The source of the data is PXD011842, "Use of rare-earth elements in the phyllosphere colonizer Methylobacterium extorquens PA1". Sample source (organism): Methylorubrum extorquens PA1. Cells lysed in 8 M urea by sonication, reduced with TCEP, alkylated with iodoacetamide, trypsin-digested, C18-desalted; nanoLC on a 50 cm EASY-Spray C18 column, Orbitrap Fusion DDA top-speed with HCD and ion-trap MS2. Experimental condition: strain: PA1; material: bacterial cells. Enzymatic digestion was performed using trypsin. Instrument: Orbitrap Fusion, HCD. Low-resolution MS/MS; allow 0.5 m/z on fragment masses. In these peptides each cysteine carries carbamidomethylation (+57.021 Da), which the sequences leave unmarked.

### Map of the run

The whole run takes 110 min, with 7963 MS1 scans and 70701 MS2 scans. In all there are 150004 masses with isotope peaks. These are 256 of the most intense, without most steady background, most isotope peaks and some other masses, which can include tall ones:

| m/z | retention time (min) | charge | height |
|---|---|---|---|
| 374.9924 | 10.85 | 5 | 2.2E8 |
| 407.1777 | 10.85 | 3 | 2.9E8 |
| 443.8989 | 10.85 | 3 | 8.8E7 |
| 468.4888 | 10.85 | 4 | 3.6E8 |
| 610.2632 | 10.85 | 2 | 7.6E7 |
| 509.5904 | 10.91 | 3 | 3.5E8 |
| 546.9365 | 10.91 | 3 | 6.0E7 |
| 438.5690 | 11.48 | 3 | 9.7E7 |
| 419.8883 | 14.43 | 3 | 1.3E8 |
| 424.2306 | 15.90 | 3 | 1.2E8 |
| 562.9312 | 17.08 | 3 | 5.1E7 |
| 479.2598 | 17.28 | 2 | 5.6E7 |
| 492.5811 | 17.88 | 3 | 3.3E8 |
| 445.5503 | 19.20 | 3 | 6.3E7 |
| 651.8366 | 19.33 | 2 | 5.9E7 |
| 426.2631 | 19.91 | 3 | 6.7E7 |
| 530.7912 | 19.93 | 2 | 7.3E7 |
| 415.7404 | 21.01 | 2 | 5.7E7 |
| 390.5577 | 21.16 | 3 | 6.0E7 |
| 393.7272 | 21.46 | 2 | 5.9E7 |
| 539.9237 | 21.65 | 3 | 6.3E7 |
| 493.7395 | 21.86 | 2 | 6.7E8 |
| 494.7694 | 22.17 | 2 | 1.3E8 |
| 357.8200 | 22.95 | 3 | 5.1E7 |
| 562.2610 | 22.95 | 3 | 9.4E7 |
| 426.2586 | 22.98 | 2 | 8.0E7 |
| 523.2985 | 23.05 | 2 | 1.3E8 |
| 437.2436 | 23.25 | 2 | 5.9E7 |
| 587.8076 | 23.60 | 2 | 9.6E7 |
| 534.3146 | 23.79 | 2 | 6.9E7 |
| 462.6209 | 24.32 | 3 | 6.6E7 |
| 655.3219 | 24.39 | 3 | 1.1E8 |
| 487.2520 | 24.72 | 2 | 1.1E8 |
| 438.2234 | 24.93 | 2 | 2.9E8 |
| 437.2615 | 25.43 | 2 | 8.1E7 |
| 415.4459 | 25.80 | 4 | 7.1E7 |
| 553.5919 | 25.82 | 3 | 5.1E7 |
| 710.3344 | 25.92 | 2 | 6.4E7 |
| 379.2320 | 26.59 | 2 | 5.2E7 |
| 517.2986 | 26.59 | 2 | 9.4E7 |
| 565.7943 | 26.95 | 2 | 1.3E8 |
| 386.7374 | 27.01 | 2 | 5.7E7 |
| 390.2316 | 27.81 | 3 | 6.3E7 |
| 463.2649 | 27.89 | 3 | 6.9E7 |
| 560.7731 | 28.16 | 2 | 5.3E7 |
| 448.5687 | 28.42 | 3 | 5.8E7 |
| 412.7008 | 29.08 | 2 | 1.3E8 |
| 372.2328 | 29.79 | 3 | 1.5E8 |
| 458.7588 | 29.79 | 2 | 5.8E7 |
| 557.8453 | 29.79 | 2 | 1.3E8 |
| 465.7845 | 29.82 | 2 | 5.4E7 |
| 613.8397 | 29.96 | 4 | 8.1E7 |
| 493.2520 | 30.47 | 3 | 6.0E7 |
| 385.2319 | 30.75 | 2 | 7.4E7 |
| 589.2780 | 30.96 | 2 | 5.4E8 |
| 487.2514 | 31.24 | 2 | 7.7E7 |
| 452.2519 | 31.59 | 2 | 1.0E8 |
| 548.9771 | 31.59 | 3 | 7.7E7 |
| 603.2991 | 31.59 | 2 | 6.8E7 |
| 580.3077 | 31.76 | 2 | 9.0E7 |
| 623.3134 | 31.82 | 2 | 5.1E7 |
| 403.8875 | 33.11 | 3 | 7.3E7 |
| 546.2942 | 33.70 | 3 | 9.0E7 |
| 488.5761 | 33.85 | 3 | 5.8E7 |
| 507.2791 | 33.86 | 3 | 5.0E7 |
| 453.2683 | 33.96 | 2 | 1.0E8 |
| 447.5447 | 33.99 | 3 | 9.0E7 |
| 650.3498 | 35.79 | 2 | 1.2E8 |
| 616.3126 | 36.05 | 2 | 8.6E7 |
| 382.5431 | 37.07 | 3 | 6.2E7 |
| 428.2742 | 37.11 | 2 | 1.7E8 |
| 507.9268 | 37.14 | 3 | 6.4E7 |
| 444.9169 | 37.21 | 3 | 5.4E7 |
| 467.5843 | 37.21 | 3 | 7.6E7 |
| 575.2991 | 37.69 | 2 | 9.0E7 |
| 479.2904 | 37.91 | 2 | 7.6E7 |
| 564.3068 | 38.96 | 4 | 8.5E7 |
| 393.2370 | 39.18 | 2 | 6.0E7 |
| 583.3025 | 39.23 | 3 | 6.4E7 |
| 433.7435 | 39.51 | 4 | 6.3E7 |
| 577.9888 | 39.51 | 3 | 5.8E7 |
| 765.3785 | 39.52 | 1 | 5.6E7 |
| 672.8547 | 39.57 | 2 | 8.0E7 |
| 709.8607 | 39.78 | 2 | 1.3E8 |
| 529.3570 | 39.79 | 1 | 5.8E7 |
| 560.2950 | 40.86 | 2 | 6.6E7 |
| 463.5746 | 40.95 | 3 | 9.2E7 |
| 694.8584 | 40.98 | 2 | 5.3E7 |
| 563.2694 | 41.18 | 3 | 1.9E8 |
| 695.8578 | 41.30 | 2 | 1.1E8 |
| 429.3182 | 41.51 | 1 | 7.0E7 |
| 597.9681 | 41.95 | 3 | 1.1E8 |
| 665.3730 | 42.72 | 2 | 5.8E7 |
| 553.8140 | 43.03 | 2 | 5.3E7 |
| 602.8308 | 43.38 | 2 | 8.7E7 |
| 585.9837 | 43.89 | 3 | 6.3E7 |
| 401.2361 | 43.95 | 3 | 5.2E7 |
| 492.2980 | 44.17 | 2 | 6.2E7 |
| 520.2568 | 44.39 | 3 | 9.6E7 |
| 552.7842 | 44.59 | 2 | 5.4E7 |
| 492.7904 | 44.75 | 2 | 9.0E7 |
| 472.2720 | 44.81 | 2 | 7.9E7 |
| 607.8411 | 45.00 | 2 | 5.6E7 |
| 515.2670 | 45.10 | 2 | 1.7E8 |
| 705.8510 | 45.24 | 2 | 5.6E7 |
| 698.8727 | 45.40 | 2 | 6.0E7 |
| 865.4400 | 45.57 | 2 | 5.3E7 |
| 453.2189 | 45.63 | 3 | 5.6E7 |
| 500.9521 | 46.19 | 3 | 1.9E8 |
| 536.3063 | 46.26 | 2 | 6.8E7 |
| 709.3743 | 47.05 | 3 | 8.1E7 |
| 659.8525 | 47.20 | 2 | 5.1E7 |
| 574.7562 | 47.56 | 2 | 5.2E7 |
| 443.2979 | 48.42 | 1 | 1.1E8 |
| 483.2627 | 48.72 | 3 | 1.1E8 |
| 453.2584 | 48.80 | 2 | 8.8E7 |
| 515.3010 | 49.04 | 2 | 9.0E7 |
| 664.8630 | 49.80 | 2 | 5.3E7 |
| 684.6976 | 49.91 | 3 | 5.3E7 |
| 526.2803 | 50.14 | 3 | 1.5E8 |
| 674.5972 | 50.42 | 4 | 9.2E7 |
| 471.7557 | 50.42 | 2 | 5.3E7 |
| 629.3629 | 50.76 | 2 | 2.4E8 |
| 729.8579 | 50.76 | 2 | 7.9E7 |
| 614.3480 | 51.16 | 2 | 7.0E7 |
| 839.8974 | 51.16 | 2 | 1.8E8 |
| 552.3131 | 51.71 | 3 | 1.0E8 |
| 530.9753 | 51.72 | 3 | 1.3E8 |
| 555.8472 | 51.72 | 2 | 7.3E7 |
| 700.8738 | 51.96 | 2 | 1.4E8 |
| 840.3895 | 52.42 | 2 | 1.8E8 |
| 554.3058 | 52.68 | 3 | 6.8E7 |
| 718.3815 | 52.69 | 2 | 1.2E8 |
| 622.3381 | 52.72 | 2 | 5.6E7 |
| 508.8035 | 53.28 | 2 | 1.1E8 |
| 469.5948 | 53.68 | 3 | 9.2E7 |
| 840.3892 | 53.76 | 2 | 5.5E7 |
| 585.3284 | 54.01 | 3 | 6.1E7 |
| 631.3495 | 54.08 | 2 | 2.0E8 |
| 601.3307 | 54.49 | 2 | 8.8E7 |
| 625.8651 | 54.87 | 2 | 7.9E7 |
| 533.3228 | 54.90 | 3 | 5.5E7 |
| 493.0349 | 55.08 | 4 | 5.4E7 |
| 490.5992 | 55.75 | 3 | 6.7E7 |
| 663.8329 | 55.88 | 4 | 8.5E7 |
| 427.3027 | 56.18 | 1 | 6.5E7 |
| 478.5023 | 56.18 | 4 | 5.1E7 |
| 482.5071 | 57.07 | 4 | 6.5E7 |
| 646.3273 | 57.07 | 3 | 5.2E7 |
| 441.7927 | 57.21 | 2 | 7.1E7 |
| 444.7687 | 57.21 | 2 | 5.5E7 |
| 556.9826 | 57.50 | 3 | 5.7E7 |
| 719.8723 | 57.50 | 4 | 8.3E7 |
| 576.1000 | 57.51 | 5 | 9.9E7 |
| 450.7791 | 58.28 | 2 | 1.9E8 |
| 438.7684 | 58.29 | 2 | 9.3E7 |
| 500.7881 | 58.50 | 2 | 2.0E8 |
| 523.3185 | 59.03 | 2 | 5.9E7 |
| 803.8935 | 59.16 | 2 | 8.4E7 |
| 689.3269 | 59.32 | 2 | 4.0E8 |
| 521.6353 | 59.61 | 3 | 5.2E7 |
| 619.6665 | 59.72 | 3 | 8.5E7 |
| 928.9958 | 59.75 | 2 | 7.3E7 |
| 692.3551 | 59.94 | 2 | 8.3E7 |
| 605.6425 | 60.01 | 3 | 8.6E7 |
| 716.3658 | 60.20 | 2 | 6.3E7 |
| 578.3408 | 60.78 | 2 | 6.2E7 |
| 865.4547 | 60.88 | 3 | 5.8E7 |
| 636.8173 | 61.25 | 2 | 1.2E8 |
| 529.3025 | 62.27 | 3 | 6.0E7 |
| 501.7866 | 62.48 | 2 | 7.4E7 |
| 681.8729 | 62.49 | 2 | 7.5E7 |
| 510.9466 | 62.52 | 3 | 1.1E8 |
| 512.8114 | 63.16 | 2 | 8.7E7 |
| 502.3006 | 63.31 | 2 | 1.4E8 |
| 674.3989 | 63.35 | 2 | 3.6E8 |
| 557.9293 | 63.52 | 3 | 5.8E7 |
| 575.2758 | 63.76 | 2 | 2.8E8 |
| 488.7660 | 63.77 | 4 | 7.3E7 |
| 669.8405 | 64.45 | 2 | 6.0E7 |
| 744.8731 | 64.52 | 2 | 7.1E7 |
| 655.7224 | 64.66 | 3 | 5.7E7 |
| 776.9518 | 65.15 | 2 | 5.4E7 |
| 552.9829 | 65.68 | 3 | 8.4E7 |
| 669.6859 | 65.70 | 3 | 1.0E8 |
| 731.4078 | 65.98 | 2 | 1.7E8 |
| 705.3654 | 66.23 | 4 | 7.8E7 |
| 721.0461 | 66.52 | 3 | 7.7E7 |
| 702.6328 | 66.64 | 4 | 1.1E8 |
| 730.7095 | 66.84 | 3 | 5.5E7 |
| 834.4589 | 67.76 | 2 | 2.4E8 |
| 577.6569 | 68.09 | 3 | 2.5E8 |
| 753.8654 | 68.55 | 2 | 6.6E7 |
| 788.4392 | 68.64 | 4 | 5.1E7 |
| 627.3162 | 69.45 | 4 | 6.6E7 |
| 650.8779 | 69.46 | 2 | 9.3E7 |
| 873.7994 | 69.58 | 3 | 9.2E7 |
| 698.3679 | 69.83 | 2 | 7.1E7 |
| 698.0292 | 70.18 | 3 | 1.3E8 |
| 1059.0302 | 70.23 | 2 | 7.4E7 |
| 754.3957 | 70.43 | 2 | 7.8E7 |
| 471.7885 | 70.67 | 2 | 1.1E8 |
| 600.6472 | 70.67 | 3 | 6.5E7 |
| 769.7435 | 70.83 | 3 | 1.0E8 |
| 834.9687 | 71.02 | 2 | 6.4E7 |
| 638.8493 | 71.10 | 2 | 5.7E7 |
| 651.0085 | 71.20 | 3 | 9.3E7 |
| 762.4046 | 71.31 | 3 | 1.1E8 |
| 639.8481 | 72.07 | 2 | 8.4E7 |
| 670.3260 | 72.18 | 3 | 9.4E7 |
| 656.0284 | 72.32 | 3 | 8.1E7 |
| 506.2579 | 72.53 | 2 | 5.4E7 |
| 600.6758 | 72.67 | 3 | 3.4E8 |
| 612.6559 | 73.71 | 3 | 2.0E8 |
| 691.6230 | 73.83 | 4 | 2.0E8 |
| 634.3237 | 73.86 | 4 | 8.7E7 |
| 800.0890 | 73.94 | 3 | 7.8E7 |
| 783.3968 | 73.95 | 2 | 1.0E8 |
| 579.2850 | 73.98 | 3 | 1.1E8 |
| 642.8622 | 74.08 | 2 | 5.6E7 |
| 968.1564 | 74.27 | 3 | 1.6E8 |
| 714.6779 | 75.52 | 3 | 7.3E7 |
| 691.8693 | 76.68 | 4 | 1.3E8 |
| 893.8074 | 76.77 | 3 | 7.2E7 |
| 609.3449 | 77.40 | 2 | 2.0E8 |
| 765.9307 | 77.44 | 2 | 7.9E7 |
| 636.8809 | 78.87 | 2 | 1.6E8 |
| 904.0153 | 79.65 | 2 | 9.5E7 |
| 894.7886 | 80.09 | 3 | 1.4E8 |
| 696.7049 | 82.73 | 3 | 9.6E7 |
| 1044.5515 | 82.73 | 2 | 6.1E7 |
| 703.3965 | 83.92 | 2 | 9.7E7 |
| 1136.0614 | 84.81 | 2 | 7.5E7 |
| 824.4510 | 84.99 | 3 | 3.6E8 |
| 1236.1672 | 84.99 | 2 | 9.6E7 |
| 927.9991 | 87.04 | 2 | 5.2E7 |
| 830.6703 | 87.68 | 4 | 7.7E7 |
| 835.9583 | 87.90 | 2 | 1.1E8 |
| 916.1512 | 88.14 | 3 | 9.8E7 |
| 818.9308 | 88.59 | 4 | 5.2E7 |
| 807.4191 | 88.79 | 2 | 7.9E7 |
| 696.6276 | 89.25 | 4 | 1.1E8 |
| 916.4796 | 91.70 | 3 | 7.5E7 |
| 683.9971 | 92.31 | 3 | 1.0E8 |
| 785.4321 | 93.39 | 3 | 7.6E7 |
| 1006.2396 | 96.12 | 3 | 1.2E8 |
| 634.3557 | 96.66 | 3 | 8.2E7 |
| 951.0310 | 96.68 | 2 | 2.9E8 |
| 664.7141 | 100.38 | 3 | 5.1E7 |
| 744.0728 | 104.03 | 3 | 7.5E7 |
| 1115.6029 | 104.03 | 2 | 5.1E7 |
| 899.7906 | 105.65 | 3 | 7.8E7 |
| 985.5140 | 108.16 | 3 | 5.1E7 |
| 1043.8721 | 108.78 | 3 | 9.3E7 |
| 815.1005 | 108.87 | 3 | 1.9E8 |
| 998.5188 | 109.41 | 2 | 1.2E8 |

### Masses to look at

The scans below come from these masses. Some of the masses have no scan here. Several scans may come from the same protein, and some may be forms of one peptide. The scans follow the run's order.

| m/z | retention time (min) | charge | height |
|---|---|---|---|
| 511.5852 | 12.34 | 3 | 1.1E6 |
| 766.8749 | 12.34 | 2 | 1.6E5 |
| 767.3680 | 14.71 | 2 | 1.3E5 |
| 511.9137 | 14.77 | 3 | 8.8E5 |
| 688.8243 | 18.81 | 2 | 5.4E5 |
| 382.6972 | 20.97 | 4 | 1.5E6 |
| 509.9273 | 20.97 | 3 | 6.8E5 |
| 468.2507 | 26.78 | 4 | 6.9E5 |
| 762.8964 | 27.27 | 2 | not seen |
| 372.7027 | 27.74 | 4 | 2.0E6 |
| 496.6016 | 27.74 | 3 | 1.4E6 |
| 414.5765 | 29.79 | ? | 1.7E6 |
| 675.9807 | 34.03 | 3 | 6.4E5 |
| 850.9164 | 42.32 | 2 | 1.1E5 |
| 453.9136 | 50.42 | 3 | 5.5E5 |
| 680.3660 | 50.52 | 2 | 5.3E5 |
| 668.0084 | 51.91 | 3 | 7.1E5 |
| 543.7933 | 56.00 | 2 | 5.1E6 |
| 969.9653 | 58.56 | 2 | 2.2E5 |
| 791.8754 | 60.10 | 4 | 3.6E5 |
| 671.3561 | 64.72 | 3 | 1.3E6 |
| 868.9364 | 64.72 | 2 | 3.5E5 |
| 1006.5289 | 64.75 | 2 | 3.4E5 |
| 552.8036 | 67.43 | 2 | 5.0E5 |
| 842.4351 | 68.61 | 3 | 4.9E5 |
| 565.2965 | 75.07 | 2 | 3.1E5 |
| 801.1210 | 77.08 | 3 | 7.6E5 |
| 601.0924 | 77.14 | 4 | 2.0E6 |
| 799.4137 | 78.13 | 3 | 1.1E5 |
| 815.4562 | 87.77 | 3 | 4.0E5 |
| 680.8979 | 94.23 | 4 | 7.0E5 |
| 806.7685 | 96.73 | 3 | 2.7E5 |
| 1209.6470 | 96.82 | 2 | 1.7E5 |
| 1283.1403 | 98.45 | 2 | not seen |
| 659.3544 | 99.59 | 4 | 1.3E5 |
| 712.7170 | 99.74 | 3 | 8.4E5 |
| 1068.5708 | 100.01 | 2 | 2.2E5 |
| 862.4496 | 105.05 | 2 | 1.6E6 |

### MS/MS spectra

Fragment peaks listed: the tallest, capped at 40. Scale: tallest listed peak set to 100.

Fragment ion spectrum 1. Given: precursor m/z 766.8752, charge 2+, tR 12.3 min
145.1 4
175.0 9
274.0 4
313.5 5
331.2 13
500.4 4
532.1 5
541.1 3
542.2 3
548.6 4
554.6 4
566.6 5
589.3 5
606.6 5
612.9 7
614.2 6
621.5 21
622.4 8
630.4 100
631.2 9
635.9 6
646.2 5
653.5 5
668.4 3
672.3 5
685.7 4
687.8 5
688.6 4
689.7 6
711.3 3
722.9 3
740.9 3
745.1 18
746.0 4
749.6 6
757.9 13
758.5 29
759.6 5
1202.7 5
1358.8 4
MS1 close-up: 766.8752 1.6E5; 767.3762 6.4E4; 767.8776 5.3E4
Fragment matches: 175.0 y(1), 331.2 y(2), 630.4 y(12)++, 687.8 y(13)++, 274.0 b(3), 1202.7 b(13), 1358.8 b(14), 614.2 y(5)-NH3, 621.5 y(12)-H2O++, 542.2 b(6)-H2O, 532.1 a(6), 757.9 p-H2O++
Assignment: TGDQGTTGLANGERR 90%
From: Corrinoid adenosyltransferase (meaD, Q6TRS3, Methylorubrum extorquens)

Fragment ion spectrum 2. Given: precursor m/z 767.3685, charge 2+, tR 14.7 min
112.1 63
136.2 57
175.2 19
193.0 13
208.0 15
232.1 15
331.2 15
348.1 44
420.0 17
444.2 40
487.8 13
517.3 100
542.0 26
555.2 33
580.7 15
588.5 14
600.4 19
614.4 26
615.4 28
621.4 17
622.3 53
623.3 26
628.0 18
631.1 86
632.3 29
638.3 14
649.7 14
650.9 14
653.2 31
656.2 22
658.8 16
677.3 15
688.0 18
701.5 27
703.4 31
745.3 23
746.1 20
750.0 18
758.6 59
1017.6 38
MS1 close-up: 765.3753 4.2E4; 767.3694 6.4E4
Fragment matches: 175.2 y(1), 331.2 y(2), 517.3 y(4), 703.4 y(6), 487.8 y(9)++, 631.1 y(12)++, 614.4 y(5)-H2O, 615.4 y(5)-NH3, 758.6 p-H2O++
Assignment: TGDQGTTGLAN[Deamidated]GERR 98%
From: Corrinoid adenosyltransferase (meaD, Q6TRS3, Methylorubrum extorquens)

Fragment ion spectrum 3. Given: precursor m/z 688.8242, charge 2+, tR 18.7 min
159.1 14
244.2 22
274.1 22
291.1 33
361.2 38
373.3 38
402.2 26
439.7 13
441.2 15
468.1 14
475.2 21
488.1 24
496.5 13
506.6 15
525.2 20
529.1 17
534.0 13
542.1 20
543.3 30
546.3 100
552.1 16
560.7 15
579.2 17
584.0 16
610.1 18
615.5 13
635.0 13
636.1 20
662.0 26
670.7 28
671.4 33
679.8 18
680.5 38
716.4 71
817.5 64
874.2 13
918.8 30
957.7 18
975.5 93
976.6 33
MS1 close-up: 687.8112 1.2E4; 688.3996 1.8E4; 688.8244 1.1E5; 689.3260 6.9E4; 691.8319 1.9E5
Fragment matches: 361.2 y(3), 475.2 y(4), 546.3 y(5), 716.4 y(7), 817.5 y(8), 975.5 y(10), 610.1 y(12)++, 159.1 b(2), 274.1 b(3), 402.2 b(4), 441.2 b(5)-H2O, 542.1 b(6)-H2O, 543.3 y(11)-H2O++ or b(6)-NH3, 679.8 p-H2O++, 976.6 y(10) isotope
Assignment: TGDQGTTGLANGER 99%
From: Corrinoid adenosyltransferase (meaD, Q6TRS3, Methylorubrum extorquens)

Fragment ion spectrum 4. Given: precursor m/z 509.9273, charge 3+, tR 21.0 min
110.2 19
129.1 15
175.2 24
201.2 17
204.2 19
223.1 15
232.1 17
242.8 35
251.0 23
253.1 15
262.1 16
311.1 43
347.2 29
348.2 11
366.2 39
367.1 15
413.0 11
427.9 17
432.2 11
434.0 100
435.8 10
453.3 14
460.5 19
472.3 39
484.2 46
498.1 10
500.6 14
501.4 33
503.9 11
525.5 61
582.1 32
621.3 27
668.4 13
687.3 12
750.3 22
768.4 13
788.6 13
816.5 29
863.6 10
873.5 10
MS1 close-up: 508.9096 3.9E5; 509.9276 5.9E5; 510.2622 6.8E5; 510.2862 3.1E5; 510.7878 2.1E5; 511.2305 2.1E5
Fragment matches: 175.2 y(1), 347.2 y(3), 484.2 y(4), 242.8 y(4)++, 621.3 y(5), 311.1 y(5)++, 750.3 y(6), 251.0 y(6)+++, 863.6 y(7), 432.2 y(7)++, 525.5 y(9)++, 582.1 y(10)++, 434.0 y(11)+++, 472.3 y(12)+++, 366.2 b(3), 668.4 b(12)-H2O++, 201.2 a(2), 503.9 p-H2O+++, 110.2 imm H
Assignment: IDHLSVIEHHGDR 99%
From: tRNA pseudouridine synthase B (truB, A0AAX3W976, Methylorubrum extorquens)

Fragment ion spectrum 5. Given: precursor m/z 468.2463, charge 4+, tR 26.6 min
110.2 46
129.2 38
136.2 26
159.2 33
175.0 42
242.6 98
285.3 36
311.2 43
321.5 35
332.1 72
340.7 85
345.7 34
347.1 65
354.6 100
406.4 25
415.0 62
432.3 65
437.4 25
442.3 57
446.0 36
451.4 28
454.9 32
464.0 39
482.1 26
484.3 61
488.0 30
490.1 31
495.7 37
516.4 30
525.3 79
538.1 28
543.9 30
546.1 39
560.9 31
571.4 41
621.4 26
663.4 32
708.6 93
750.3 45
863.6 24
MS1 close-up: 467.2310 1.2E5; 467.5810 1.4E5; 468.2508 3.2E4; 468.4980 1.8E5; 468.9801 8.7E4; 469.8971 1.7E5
Compared with scan 4, this peptide measures about 342.20 Da heavier. The peaks in common include scan 4's y(1), y(3), y(4), y(5), y(5)++, y(6), y(7)++ and y(9)++.
Fragment matches: 175.0 y(1), 347.1 y(3), 484.3 y(4), 621.4 y(5), 311.2 y(5)++, 750.3 y(6), 432.3 y(7)++, 482.1 y(8)++, 321.5 y(8)+++, 525.3 y(9)++, 571.4 b(5), 454.9 b(8)++, 560.9 b(10)++, 159.2 a(2), 464.0 p-H2O++++, 110.2 imm H
Assignment: SVRIDHLSVIEHHGDR 99%
From: tRNA pseudouridine synthase B (truB, A0AAX3W976, Methylorubrum extorquens)

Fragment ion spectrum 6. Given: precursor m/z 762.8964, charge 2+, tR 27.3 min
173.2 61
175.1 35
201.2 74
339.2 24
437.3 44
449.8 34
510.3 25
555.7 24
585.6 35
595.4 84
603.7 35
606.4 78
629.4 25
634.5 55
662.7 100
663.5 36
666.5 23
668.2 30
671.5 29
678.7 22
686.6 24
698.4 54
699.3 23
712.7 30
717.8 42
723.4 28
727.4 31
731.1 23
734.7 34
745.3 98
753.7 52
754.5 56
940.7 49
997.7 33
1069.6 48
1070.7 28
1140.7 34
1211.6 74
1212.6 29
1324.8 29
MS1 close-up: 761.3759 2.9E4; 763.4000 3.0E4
Fragment matches: 175.1 y(1), 437.3 y(3), 595.4 y(5), 723.4 y(6), 940.7 y(8), 1069.6 y(9), 1140.7 y(10), 1211.6 y(11), 606.4 y(11)++, 1324.8 y(12), 712.7 y(13)++, 201.2 b(2), 585.6 b(6), 745.3 b(7), 727.4 b(7)-H2O, 173.2 a(2), 753.7 p-H2O++, 1070.7 y(9) isotope, 1212.6 y(11) isotope
Assignment: TVIAAECGKGTYVR 99%
From: tRNA pseudouridine synthase B (truB, A0AAX3W976, Methylorubrum extorquens)

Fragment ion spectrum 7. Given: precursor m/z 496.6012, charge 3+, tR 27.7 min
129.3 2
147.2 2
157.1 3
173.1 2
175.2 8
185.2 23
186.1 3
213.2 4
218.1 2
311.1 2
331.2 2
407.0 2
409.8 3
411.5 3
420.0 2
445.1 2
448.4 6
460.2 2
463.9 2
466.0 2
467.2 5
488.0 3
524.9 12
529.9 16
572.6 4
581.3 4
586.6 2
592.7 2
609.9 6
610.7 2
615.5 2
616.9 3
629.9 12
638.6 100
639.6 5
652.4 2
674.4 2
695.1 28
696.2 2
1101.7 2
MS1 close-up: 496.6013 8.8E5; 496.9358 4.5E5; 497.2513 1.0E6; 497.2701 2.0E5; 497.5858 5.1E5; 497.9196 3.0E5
Fragment matches: 175.2 y(1), 448.4 y(8)++, 529.9 y(9)++, 609.9 y(10)++, 638.6 y(11)++, 695.1 y(12)++, 213.2 b(2), 157.1 y(1)-H2O, 185.2 a(2)
Assignment: VLGCYGHVSALRR 99%
From: tRNA pseudouridine synthase B (truB, A0AAX3W976, Methylorubrum extorquens)

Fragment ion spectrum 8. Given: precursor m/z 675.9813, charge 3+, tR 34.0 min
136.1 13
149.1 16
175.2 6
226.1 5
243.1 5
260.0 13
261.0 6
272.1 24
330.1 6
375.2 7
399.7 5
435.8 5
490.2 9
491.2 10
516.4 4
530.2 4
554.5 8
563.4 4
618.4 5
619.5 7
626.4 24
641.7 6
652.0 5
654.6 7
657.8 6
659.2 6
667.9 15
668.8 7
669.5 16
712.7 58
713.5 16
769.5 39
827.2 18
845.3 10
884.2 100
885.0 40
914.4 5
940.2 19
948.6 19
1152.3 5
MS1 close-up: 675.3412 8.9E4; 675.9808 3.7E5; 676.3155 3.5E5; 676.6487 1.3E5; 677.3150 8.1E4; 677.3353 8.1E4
Fragment matches: 175.2 y(1), 272.1 y(2), 626.4 y(5), 712.7 y(13)++, 884.2 y(16)++, 260.0 b(2), 375.2 b(3), 490.2 b(4), 243.1 b(2)-NH3, 563.4 b(10)-H2O++
Assignment: MQDDISPERAGEAPQEPR 90%
From: tRNA pseudouridine synthase B (truB, A0AAX3W976, Methylorubrum extorquens)

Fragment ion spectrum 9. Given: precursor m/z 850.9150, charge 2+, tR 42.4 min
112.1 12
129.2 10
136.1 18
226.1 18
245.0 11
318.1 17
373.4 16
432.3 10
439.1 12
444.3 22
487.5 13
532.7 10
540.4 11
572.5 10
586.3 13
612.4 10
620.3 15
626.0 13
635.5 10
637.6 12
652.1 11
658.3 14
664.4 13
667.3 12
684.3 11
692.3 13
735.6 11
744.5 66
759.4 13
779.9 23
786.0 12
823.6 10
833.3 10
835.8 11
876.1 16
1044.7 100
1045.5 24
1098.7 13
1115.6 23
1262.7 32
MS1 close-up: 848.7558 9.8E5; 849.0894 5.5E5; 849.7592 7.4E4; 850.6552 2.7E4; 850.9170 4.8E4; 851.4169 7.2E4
Fragment matches: 373.4 y(3), 759.4 y(7), 1044.7 y(10), 1115.6 y(11), 1262.7 y(12), 667.3 y(13)++, 744.5 y(15)++, 779.9 y(16)++, 439.1 b(6), 586.3 b(7), 684.3 y(6)-H2O, 1045.5 y(10) isotope
Assignment: AAAPGAFAPTSGAEETPR 90%
From: Flagellar assembly protein fliX (BK022_12860, A0A1S1P038, Methylorubrum extorquens)

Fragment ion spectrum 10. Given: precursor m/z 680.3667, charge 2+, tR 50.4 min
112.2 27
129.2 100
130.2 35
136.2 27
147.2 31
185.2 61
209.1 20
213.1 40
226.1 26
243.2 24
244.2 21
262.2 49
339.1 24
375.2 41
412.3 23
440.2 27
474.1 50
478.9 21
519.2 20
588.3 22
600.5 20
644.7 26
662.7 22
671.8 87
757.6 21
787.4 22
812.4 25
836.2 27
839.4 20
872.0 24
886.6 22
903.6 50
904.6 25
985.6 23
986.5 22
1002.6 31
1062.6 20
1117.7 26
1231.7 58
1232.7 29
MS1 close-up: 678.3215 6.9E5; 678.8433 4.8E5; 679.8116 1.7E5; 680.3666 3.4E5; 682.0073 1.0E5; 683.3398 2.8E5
Fragment matches: 147.2 y(1), 262.2 y(2), 375.2 y(3), 903.6 y(8), 1002.6 y(9), 1117.7 y(10), 1231.7 y(11), 243.2 b(2), 787.4 b(7), 886.6 b(8), 985.6 b(9), 129.2 y(1)-H2O, 226.1 b(2)-NH3, 440.2 b(4)-NH3, 671.8 p-H2O++, 904.6 y(8) isotope, 1232.7 y(11) isotope
Assignment: KNDVSGWVVLDK 99%
From: tRNA pseudouridine synthase B (truB, A0AAX3W976, Methylorubrum extorquens)

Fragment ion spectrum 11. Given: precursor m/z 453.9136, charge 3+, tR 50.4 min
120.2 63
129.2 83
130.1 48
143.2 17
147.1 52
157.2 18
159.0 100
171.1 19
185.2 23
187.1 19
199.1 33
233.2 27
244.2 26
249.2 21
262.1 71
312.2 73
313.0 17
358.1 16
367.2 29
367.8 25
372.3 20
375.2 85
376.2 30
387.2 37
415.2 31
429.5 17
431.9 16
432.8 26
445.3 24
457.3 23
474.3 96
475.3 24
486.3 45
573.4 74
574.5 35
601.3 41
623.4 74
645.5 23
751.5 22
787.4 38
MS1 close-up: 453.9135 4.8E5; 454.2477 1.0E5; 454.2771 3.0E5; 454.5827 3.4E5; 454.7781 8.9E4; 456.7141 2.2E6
The same neutral mass as scan 10, at another charge and at about the same time. Recurring here: that scan's b(7), y(1), y(2) and y(3).
Fragment matches: 147.1 y(1), 262.1 y(2), 375.2 y(3), 474.3 y(4), 573.4 y(5), 358.1 b(3), 457.3 b(4), 601.3 b(6), 787.4 b(7), 244.2 y(2)-H2O, 159.0 imm W, 376.2 y(3) isotope, 475.3 y(4) isotope, 574.5 y(5) isotope
Assignment: KNDVSGWVVLDK 99%
From: tRNA pseudouridine synthase B (truB, A0AAX3W976, Methylorubrum extorquens)

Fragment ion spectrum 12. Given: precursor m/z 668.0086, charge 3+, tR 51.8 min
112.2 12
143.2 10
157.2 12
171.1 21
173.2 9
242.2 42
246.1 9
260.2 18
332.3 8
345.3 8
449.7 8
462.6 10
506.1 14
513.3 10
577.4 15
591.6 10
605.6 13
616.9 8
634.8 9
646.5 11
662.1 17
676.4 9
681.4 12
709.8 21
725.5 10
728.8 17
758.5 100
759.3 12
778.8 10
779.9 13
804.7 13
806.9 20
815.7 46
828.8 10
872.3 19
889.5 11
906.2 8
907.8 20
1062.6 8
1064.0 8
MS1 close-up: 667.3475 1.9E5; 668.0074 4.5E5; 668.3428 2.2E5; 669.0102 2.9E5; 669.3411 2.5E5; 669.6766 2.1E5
Fragment matches: 577.4 y(5), 676.4 y(6), 1062.6 y(9), 616.9 y(11)++, 681.4 y(12)++, 709.8 y(13)++, 758.5 y(14)++, 506.1 y(14)+++, 815.7 y(15)++, 872.3 y(16)++, 907.8 y(17)++, 605.6 y(17)+++, 260.2 b(3), 157.2 y(1)-H2O, 171.1 b(2)-H2O, 242.2 b(3)-H2O, 804.7 b(16)-H2O++ or y(7), 662.1 p-H2O+++
Assignment: STAINPGEAVEEKVSLSDR 99%
From: ATP-binding protein (KEC54_23700, A0AAX3WDA8, Methylorubrum extorquens)

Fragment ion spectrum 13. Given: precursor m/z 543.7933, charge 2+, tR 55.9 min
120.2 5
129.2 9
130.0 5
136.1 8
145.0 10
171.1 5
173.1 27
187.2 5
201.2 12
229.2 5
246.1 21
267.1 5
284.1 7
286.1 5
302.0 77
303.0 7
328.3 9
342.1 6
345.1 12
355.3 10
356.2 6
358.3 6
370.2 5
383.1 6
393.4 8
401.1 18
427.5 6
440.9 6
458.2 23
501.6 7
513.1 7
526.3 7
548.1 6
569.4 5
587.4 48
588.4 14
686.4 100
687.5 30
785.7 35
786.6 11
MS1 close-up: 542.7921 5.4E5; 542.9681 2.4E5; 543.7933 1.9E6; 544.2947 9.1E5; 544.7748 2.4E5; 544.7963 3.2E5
Fragment matches: 246.1 y(2), 345.1 y(3), 458.2 y(4), 587.4 y(5), 686.4 y(6), 785.7 y(7), 393.4 y(7)++, 173.1 b(2), 302.0 b(3), 401.1 b(4), 229.2 y(2)-NH3, 569.4 y(5)-H2O, 284.1 b(3)-H2O, 383.1 b(4)-H2O, 145.0 a(2), 588.4 y(5) isotope, 687.5 y(6) isotope, 786.6 y(7) isotope
Assignment: DGEVVELVAR 99%
From: tRNA pseudouridine synthase B (truB, A0AAX3W976, Methylorubrum extorquens)

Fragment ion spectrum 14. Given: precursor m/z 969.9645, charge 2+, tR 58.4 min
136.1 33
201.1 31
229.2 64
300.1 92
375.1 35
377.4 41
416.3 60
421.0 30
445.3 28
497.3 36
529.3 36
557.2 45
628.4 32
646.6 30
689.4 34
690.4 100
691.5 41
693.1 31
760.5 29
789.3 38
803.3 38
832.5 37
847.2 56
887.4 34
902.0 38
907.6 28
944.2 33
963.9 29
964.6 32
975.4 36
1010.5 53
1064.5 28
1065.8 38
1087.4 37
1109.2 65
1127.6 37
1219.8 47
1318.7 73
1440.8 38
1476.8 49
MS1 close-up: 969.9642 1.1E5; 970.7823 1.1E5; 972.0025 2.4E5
Fragment matches: 416.3 y(4), 529.3 y(5), 689.4 y(6), 760.5 y(7), 975.4 y(9), 1219.8 y(11), 1318.7 y(12), 1476.8 y(14), 229.2 b(2), 300.1 b(3), 964.6 b(9), 445.3 b(4)-H2O, 201.1 a(2), 136.1 imm Y
Assignment: VEAYGTVDETNACIGLAR 99%
From: Corrinoid adenosyltransferase (meaD, Q6TRS3, Methylorubrum extorquens)

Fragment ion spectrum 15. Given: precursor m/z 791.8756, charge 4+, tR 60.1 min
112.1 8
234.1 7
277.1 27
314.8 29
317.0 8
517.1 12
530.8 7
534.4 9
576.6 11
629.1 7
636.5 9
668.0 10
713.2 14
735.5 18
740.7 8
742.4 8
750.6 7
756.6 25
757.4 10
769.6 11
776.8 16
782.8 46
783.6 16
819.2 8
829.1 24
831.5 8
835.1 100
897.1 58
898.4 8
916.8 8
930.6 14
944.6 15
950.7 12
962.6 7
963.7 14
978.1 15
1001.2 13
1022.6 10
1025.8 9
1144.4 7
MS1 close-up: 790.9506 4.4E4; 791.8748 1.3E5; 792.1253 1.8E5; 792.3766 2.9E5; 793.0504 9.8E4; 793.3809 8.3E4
Fragment matches: 314.8 y(5)++, 530.8 y(9)++, 629.1 y(11)++, 735.5 y(13)++, 950.7 y(17)++, 1001.2 y(18)++, 668.0 y(18)+++, 782.8 y(21)+++, 835.1 y(23)+++, 897.1 y(24)+++, 963.7 y(26)+++, 277.1 b(2), 819.2 b(7), 930.6 y(25)+++ or b(8)-H2O
Assignment: FEVTWGVETDTDDAEGRPVETSDVRPTR 90%
From: tRNA pseudouridine synthase B (truB, A0AAX3W976, Methylorubrum extorquens)

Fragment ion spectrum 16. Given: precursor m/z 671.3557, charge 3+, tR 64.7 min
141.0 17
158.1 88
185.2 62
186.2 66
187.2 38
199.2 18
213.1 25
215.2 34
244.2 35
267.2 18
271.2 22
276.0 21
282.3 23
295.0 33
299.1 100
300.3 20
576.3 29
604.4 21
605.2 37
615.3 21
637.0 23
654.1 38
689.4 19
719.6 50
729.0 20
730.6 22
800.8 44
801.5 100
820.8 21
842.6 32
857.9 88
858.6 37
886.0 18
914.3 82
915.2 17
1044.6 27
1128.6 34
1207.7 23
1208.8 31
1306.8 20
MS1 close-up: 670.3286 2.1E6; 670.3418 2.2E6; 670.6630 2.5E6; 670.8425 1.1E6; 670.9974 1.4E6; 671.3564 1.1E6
Fragment matches: 244.2 y(2), 615.3 y(6), 842.6 y(8), 1044.6 y(10), 1207.7 y(11), 604.4 y(11)++, 1306.8 y(12), 654.1 y(12)++, 719.6 y(13)++, 800.8 y(14)++, 857.9 y(15)++, 914.3 y(16)++, 186.2 b(2), 299.1 b(3), 282.3 b(3)-NH3, 689.4 b(6)-NH3, 158.1 a(2), 271.2 a(3)
Assignment: NALIYMVYSDKVVQGSPK 99%
From: CreA family protein (TK0001_0454, A0A2N9AI80, Methylorubrum extorquens)

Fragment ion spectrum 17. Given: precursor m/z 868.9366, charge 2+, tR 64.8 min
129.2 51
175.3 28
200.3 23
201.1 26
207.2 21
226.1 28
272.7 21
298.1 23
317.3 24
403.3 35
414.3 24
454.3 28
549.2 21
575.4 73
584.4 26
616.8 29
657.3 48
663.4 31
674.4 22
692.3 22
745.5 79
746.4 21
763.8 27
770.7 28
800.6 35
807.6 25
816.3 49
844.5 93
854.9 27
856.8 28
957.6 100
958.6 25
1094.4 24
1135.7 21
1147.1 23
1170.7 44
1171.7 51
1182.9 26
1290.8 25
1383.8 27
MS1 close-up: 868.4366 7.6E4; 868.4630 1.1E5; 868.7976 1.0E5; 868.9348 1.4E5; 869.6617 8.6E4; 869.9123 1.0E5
Fragment matches: 175.3 y(1), 403.3 y(3), 575.4 y(5), 674.4 y(6), 745.5 y(7), 844.5 y(8), 957.6 y(9), 1170.7 y(12), 663.4 b(7)-H2O, 207.2 a(2), 746.4 y(7) isotope, 958.6 y(9) isotope
Assignment: AYATCGGVLVAVGDVER 99%
From: tRNA pseudouridine synthase B (truB, A0AAX3W976, Methylorubrum extorquens)

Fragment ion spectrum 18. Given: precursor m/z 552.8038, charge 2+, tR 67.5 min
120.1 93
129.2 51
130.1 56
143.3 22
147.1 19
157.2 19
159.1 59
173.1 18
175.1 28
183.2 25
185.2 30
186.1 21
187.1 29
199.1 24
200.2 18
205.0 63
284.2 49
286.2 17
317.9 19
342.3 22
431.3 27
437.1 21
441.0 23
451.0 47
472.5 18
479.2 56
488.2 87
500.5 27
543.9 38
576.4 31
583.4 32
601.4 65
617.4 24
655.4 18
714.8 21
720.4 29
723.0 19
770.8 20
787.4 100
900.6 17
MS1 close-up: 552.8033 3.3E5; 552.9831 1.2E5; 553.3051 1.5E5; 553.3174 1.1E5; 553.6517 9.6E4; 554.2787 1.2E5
Fragment matches: 147.1 y(1), 284.2 y(2), 431.3 y(3), 488.2 y(4), 601.4 y(5), 787.4 y(6), 900.6 y(7), 451.0 y(7)++, 479.2 y(8)++, 205.0 b(2), 617.4 b(5), 187.1 b(2)-H2O, 543.9 p-H2O++, 159.1 imm W
Assignment: FGLWLGFHK 99%
From: ATP-binding protein (KEC54_23700, A0AAX3WDA8, Methylorubrum extorquens)

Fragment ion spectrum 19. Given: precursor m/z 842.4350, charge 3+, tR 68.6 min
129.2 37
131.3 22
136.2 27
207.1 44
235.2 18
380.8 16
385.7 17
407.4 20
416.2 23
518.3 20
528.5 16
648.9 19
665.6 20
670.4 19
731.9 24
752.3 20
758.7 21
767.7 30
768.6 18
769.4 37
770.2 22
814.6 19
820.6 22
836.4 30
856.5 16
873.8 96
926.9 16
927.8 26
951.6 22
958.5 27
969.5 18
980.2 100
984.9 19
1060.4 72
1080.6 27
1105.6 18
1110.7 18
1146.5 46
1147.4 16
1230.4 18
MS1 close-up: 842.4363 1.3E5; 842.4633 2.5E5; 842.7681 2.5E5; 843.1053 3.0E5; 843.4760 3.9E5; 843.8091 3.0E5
Fragment matches: 731.9 y(13)++, 767.7 y(14)++, 873.8 y(16)++, 951.6 y(18)++, 980.2 y(19)++, 1060.4 y(20)++, 1110.7 y(21)++, 1146.5 y(22)++, 235.2 b(2), 207.1 a(2), 752.3 a(8), 836.4 p-H2O+++, 136.2 imm Y
Assignment: AYATCGGVLVAVGDVERGELVPHR 90%
From: tRNA pseudouridine synthase B (truB, A0AAX3W976, Methylorubrum extorquens)

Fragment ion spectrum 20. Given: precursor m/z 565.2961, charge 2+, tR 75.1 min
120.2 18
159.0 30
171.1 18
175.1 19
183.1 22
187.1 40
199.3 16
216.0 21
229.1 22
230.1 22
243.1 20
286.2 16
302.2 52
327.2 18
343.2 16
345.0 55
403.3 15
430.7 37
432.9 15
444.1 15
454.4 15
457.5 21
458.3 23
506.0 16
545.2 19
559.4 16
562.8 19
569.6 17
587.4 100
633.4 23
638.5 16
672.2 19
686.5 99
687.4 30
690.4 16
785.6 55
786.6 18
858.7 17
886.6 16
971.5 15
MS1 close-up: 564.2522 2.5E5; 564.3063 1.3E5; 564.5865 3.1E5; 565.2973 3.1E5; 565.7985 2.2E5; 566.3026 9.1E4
Compared with scan 13, the neutral mass is about 43.01 Da heavier. Shared peaks include scan 13's y(4), y(5), y(6) and y(7). Shifted by that mass: that scan's b(2) to 216.0, b(4) to 444.1.
Fragment matches: 175.1 y(1), 458.3 y(4), 587.4 y(5), 686.5 y(6), 785.6 y(7), 971.5 y(9), 159.0 b(1), 216.0 b(2), 444.1 b(4), 672.2 b(6), 229.1 y(2)-NH3, 327.2 b(3)-H2O or y(3)-H2O, 345.0 b(3) or y(3), 687.4 y(6) isotope, 786.6 y(7) isotope
Assignment: [Carbamyl]-DGEVVELVAR 90%
From: tRNA pseudouridine synthase B (truB, A0AAX3W976, Methylorubrum extorquens)

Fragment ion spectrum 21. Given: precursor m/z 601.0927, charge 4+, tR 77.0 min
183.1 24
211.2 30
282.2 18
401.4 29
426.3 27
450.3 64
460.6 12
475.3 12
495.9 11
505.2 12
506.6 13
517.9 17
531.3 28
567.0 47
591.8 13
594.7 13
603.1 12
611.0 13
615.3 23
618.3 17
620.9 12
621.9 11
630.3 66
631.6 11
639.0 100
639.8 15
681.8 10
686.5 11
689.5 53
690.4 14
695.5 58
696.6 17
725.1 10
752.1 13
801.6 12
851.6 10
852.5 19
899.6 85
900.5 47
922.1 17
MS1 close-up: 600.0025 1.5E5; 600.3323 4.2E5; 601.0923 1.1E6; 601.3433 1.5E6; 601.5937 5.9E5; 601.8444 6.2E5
Fragment matches: 505.2 y(5), 618.3 y(6), 689.5 y(7), 899.6 y(9), 450.3 y(9)++, 591.8 y(12)++, 851.6 b(9), 531.3 b(11)++, 567.0 b(12)++, 639.0 b(14)++, 695.5 b(15)++, 752.1 b(16)++, 183.1 b(2)-NH3, 686.5 b(15)-H2O++, 426.3 b(9)++ or b(14)+++, 690.4 y(7) isotope, 900.5 y(9) isotope
Assignment: KAGHAGTLDPLASGILPIALGEATK 90%
From: tRNA pseudouridine synthase B (truB, A0AAX3W976, Methylorubrum extorquens)

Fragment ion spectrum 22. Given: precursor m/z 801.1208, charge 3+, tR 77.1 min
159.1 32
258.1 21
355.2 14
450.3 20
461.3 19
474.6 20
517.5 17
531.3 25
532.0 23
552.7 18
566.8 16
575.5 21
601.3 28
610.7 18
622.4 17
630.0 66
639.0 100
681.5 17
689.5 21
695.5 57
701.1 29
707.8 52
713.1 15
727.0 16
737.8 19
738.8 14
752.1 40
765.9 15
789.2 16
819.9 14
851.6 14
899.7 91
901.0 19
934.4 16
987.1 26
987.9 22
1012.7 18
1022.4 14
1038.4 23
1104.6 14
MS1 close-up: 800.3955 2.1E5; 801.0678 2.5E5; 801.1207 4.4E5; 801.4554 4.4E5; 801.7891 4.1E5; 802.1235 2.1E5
The same neutral mass as scan 21, in a different charge state and at about the same time. Shared peaks include scan 21's b(11)++, b(12)++, b(14)++, b(15)++, b(16)++, y(7), y(9) and y(9)++.
Fragment matches: 689.5 y(7), 899.7 y(9), 450.3 y(9)++, 1012.7 y(10), 851.6 b(9), 531.3 b(11)++, 566.8 b(12)++, 610.7 b(13)++, 639.0 b(14)++, 695.5 b(15)++, 752.1 b(16)++, 630.0 b(14)-H2O++, 601.3 y(6)-NH3 or b(13)-H2O++
Assignment: KAGHAGTLDPLASGILPIALGEATK 90%
From: tRNA pseudouridine synthase B (truB, A0AAX3W976, Methylorubrum extorquens)

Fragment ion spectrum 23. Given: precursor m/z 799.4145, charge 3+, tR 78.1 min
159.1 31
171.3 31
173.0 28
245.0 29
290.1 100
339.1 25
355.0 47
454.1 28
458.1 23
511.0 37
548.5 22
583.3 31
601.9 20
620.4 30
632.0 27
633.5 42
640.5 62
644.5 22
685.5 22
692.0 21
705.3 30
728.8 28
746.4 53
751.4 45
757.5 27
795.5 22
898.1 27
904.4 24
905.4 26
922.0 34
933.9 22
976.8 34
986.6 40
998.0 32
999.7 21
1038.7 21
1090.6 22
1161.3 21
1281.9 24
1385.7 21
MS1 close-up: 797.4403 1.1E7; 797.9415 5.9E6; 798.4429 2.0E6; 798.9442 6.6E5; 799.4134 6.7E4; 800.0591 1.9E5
Fragment matches: 458.1 y(4), 644.5 y(5), 757.5 y(6), 904.4 y(7), 1090.6 y(9), 1161.3 y(10), 976.8 b(10), 583.3 b(12)++, 159.1 imm W
Assignment: AAPPTVPKVDTSAADAFLWGPER 90%
From: ATP-binding protein (KEC54_23700, A0AAX3WDA8, Methylorubrum extorquens)

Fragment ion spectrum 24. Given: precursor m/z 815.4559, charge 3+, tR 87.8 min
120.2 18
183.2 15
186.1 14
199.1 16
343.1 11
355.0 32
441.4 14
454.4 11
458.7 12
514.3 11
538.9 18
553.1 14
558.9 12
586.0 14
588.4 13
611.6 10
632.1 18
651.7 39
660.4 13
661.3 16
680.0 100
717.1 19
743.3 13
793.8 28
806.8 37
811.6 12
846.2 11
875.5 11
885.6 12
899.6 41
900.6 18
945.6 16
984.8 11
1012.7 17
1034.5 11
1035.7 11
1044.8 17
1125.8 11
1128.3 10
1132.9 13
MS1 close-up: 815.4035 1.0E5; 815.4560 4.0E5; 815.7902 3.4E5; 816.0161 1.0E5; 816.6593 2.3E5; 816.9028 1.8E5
Fragment matches: 899.6 y(9), 1012.7 y(10), 1125.8 y(11), 553.1 b(11)++, 588.4 b(12)++, 632.1 b(13)++, 660.4 b(14)++, 717.1 b(15)++, 1128.3 y(24)-H2O++, 651.7 b(14)-H2O++, 900.6 y(9) isotope
Assignment: [Carbamyl]-KAGHAGTLDPLASGILPIALGEATK 30%
From: tRNA pseudouridine synthase B (truB, A0AAX3W976, Methylorubrum extorquens), if the peptide is right

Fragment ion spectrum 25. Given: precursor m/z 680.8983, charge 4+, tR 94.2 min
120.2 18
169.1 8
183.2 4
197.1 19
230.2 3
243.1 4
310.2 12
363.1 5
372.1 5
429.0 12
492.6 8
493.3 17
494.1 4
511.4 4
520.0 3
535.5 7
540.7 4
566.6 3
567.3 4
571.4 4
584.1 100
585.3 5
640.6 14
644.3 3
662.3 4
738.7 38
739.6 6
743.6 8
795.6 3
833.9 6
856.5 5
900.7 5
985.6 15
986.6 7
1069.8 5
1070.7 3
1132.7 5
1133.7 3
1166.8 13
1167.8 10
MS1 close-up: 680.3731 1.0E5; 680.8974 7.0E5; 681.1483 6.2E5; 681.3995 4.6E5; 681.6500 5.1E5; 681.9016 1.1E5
Fragment matches: 1069.8 y(10), 535.5 y(10)++, 1166.8 y(11), 584.1 y(11)++, 640.6 y(12)++, 738.7 y(14)++, 644.3 b(6), 743.6 b(7), 856.5 b(8), 429.0 b(8)++, 985.6 b(9), 493.3 b(9)++, 1132.7 b(10), 120.2 imm F, 1070.7 y(10) isotope, 1133.7 b(10) isotope, 1167.8 y(11) isotope
Assignment: RMPGTTVIEFLPVIPPGLARPAFLK 90%
From: 1-acyl-sn-glycerol-3-phosphate acyltransferase (BK022_10400, A0A1S1P637, Methylorubrum extorquens)

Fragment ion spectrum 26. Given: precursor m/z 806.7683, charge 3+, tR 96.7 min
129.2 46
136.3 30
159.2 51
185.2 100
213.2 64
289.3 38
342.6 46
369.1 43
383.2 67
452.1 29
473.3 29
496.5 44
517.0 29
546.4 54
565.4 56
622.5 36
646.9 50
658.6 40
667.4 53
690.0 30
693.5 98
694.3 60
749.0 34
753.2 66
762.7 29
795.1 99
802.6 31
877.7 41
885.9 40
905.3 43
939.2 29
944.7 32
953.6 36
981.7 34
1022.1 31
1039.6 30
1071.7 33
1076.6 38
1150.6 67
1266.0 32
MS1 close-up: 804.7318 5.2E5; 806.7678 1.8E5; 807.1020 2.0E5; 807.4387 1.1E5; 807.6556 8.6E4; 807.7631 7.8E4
Fragment matches: 289.3 y(2), 565.4 y(4), 693.5 y(5), 877.7 y(7), 1150.6 y(10), 213.2 b(2), 383.2 b(4), 496.5 b(5), 622.5 b(7)-H2O, 762.7 b(16)-H2O++, 185.2 a(2), 136.3 imm Y
Assignment: LVVALSGVESEAISGEALQYLNR 90%
From: Corrinoid adenosyltransferase (meaD, Q6TRS3, Methylorubrum extorquens)

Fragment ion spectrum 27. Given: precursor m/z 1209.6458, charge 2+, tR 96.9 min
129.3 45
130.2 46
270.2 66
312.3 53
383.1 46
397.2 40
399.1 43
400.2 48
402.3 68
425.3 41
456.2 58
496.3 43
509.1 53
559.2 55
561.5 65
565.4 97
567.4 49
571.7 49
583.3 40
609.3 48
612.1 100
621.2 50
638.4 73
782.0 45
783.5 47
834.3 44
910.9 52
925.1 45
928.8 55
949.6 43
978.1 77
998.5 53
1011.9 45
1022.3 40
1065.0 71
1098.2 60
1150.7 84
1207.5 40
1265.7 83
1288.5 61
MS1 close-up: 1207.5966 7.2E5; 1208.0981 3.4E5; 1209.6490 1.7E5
Same neutral mass as scan 26, at another charge and at about the same time. Recurring here: that scan's b(4), b(5), y(4) and y(10).
Fragment matches: 402.3 y(3), 565.4 y(4), 1150.7 y(10), 312.3 b(3), 383.1 b(4), 496.3 b(5), 583.3 b(6)
Assignment: LVVALSGVESEAISGEALQYLNR 90%
From: Corrinoid adenosyltransferase (meaD, Q6TRS3, Methylorubrum extorquens)

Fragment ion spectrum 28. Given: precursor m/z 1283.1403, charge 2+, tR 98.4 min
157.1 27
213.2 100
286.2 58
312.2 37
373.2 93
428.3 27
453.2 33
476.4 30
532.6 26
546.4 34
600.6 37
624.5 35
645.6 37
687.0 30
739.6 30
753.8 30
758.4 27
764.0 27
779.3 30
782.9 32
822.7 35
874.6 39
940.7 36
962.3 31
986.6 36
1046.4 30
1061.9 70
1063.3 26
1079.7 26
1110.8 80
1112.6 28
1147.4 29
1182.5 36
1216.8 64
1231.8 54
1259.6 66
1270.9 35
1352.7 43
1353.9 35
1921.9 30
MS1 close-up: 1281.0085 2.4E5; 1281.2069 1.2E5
Fragment matches: 373.2 y(3), 1182.5 y(9), 1352.7 y(11), 1046.4 y(19)++, 213.2 b(2), 312.2 b(3), 532.6 b(5), 645.6 b(6), 1270.9 b(13), 1353.9 y(11) isotope
Assignment: LVVYGIDDPAVAGIACWYTQPEK 90%
From: CreA family protein (TK0001_0454, A0A2N9AI80, Methylorubrum extorquens)

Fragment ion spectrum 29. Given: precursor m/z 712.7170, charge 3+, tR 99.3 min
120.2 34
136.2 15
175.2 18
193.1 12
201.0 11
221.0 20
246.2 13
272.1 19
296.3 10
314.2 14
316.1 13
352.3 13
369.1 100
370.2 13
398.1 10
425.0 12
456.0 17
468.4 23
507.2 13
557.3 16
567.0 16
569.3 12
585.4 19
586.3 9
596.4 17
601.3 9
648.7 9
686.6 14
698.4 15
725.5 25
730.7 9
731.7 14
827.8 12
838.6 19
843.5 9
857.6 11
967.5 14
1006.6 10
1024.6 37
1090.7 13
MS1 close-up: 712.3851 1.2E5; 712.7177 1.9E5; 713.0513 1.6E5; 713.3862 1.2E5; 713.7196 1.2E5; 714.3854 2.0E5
Fragment matches: 175.2 y(1), 369.1 y(3), 468.4 y(4), 596.4 y(5), 725.5 y(6), 838.6 y(7), 967.5 y(8), 1024.6 y(9), 201.0 b(2), 314.2 b(3), 698.4 b(7), 507.2 b(10)++, 352.3 y(3)-NH3, 1006.6 y(9)-H2O, 296.3 b(3)-H2O, 585.4 b(6) or b(12)++, 120.2 imm F, 370.2 y(3) isotope
Assignment: EALEAALPAFVGEIEQVPPR 99%
From: tRNA pseudouridine synthase B (truB, A0AAX3W976, Methylorubrum extorquens)

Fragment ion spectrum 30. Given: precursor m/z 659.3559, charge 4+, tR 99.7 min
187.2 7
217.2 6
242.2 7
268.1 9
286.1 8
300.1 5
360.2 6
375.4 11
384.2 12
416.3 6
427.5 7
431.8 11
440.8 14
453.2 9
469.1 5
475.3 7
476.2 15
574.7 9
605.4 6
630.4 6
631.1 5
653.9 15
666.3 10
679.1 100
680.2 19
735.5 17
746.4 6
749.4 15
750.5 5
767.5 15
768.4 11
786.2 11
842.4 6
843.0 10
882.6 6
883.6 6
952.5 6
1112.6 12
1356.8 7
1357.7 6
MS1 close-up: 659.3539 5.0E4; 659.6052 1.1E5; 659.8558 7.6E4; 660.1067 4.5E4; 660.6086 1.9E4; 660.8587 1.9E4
Fragment matches: 416.3 y(3), 735.5 y(6), 882.6 y(7), 1112.6 y(9), 630.4 y(10)++, 1356.8 y(11), 679.1 y(11)++, 453.2 y(11)+++, 786.2 y(13)++, 842.4 y(14)++, 666.3 b(6), 767.5 b(7), 384.2 b(7)++, 440.8 b(8)++, 476.2 b(9)++, 286.1 y(2)-NH3, 749.4 b(7)-H2O, 375.4 b(7)-H2O++, 431.8 b(8)-H2O++, 631.1 b(12)-H2O++, 574.7 b(11)-H2O++ or b(11)-NH3++, 1357.7 y(11) isotope
Assignment: HQSALETLALTIPFDDFGYVLKR 99%
From: 1-acyl-sn-glycerol-3-phosphate acyltransferase (BK022_10400, A0A1S1P637, Methylorubrum extorquens)

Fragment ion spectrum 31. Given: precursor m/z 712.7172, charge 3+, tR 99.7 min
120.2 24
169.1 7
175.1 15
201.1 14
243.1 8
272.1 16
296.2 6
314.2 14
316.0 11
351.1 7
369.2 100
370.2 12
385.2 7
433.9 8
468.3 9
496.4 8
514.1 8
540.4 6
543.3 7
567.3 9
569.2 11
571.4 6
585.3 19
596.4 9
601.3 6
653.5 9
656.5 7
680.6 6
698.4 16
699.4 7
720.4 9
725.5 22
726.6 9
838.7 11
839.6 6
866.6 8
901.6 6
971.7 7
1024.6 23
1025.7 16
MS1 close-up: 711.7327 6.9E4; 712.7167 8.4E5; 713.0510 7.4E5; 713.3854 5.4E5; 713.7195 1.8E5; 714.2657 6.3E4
The same precursor as scan 29 and at about the same time. Recurring here: scan 29's b(3), b(7), y(1), y(3), y(4), y(5), y(6) and y(9).
Fragment matches: 175.1 y(1), 272.1 y(2), 369.2 y(3), 468.3 y(4), 596.4 y(5), 725.5 y(6), 1024.6 y(9), 201.1 b(2), 314.2 b(3), 514.1 b(5), 585.3 b(6), 698.4 b(7), 866.6 b(9), 296.2 b(3)-H2O, 496.4 b(5)-H2O, 567.3 b(6)-H2O, 838.7 y(16)-H2O++ or y(7), 120.2 imm F, 370.2 y(3) isotope, 699.4 b(7) isotope, 726.6 y(6) isotope, 1025.7 y(9) isotope
Assignment: EALEAALPAFVGEIEQVPPR 99%
From: tRNA pseudouridine synthase B (truB, A0AAX3W976, Methylorubrum extorquens)

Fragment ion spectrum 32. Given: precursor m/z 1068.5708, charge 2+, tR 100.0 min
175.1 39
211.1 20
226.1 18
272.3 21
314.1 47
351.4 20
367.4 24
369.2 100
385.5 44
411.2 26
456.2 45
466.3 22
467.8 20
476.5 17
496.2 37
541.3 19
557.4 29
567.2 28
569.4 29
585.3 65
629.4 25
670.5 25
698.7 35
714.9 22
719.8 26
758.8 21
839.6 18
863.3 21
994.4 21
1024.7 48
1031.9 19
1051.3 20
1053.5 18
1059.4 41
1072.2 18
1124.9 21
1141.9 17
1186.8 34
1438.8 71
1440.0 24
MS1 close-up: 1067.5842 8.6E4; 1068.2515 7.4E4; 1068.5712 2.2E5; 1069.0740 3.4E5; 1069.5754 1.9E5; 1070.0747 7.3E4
The same neutral mass as scan 29, at another charge. The peaks in common include scan 29's b(3), y(1), y(3) and y(9).
Fragment matches: 175.1 y(1), 272.3 y(2), 369.2 y(3), 1024.7 y(9), 1438.8 y(13), 719.8 y(13)++, 314.1 b(3), 585.3 b(6), 567.2 b(6)-H2O, 557.4 a(6), 670.5 a(7), 1059.4 p-H2O++, 1440.0 y(13) isotope
Assignment: EALEAALPAFVGEIEQVPPR 90%
From: tRNA pseudouridine synthase B (truB, A0AAX3W976, Methylorubrum extorquens)

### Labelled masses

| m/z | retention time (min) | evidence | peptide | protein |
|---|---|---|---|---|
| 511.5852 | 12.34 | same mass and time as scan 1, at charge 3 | TGDQGTTGLANGERR | meaD |
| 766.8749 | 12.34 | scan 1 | TGDQGTTGLANGERR | meaD |
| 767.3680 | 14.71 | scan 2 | TGDQGTTGLAN[Deamidated]GERR | meaD |
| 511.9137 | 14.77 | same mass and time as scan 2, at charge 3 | TGDQGTTGLAN[Deamidated]GERR | meaD |
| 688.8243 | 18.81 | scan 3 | TGDQGTTGLANGER | meaD |
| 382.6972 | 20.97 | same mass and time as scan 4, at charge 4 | IDHLSVIEHHGDR | truB |
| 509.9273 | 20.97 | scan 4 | IDHLSVIEHHGDR | truB |
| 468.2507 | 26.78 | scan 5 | SVRIDHLSVIEHHGDR | truB |
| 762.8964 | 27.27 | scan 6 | TVIAAECGKGTYVR | truB |
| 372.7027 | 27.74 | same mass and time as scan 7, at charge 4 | VLGCYGHVSALRR | truB |
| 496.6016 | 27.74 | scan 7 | VLGCYGHVSALRR | truB |
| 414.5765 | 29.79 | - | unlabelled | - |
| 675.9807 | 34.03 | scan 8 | MQDDISPERAGEAPQEPR | truB |
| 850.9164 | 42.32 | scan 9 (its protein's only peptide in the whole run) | AAAPGAFAPTSGAEETPR | Flagellar assembly protein fliX (A0A1S1P038) (rests on one peptide) |
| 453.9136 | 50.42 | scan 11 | KNDVSGWVVLDK | truB |
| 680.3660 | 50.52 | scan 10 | KNDVSGWVVLDK | truB |
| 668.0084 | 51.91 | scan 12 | STAINPGEAVEEKVSLSDR | ATP-binding protein (A0AAX3WDA8) |
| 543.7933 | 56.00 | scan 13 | DGEVVELVAR | truB |
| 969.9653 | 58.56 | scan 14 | VEAYGTVDETNACIGLAR | meaD |
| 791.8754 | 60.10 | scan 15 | FEVTWGVETDTDDAEGRPVETSDVRPTR | truB |
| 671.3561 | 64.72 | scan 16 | NALIYMVYSDKVVQGSPK | CreA family protein (A0A2N9AI80) |
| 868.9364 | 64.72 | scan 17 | AYATCGGVLVAVGDVER | truB |
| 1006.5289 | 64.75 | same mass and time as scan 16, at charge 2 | NALIYMVYSDKVVQGSPK | CreA family protein (A0A2N9AI80) |
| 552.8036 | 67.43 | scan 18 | FGLWLGFHK | ATP-binding protein (A0AAX3WDA8) |
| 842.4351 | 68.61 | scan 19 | AYATCGGVLVAVGDVERGELVPHR | truB |
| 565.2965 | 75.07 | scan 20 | [Carbamyl]-DGEVVELVAR | truB |
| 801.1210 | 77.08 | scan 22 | KAGHAGTLDPLASGILPIALGEATK | truB |
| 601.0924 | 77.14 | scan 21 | KAGHAGTLDPLASGILPIALGEATK | truB |
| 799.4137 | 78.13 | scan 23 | AAPPTVPKVDTSAADAFLWGPER | ATP-binding protein (A0AAX3WDA8) |
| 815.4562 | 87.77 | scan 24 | [Carbamyl]-KAGHAGTLDPLASGILPIALGEATK (only a guess) | truB, if the peptide is right |
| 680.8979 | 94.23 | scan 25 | RMPGTTVIEFLPVIPPGLARPAFLK | 1-acyl-sn-glycerol-3-phosphate acyltransferase (A0A1S1P637) |
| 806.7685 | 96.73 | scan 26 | LVVALSGVESEAISGEALQYLNR | meaD |
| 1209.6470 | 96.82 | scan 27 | LVVALSGVESEAISGEALQYLNR | meaD |
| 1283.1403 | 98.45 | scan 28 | LVVYGIDDPAVAGIACWYTQPEK | CreA family protein (A0A2N9AI80) |
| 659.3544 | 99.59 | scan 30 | HQSALETLALTIPFDDFGYVLKR | 1-acyl-sn-glycerol-3-phosphate acyltransferase (A0A1S1P637) |
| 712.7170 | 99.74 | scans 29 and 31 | EALEAALPAFVGEIEQVPPR | truB |
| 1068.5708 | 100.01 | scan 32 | EALEAALPAFVGEIEQVPPR | truB |
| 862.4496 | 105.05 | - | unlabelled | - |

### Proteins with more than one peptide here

- Scans 1, 2, 3, 14, 26 and 27: 4 peptides of Corrinoid adenosyltransferase (meaD, Q6TRS3, Methylorubrum extorquens). These scans cover residues 11-25, 32-49 and 140-162 of its 190 residues.
- Scans 4, 5, 6, 7, 8, 10, 11, 13, 15, 17, 19, 20, 21, 22, 29, 31 and 32: 12 peptides of tRNA pseudouridine synthase B (truB, A0AAX3W976, Methylorubrum extorquens). These scans cover residues 1-18, 45-56, 77-101, 115-162, 179-218, 227-239 and 306-329 of its 341 residues. Scan 24 may belong here too.
- Scans 12, 18 and 23: 3 peptides of ATP-binding protein (KEC54_23700, A0AAX3WDA8, Methylorubrum extorquens). These scans cover residues 28-50 and 207-234 of its 296 residues.
- Scans 16 and 28: 2 peptides of CreA family protein (TK0001_0454, A0A2N9AI80, Methylorubrum extorquens). These scans cover residues 60-82 and 143-160 of its 184 residues.
- Scans 25 and 30: 2 peptides of 1-acyl-sn-glycerol-3-phosphate acyltransferase (BK022_10400, A0A1S1P637, Methylorubrum extorquens). These scans cover residues 76-98 and 194-218 of its 263 residues.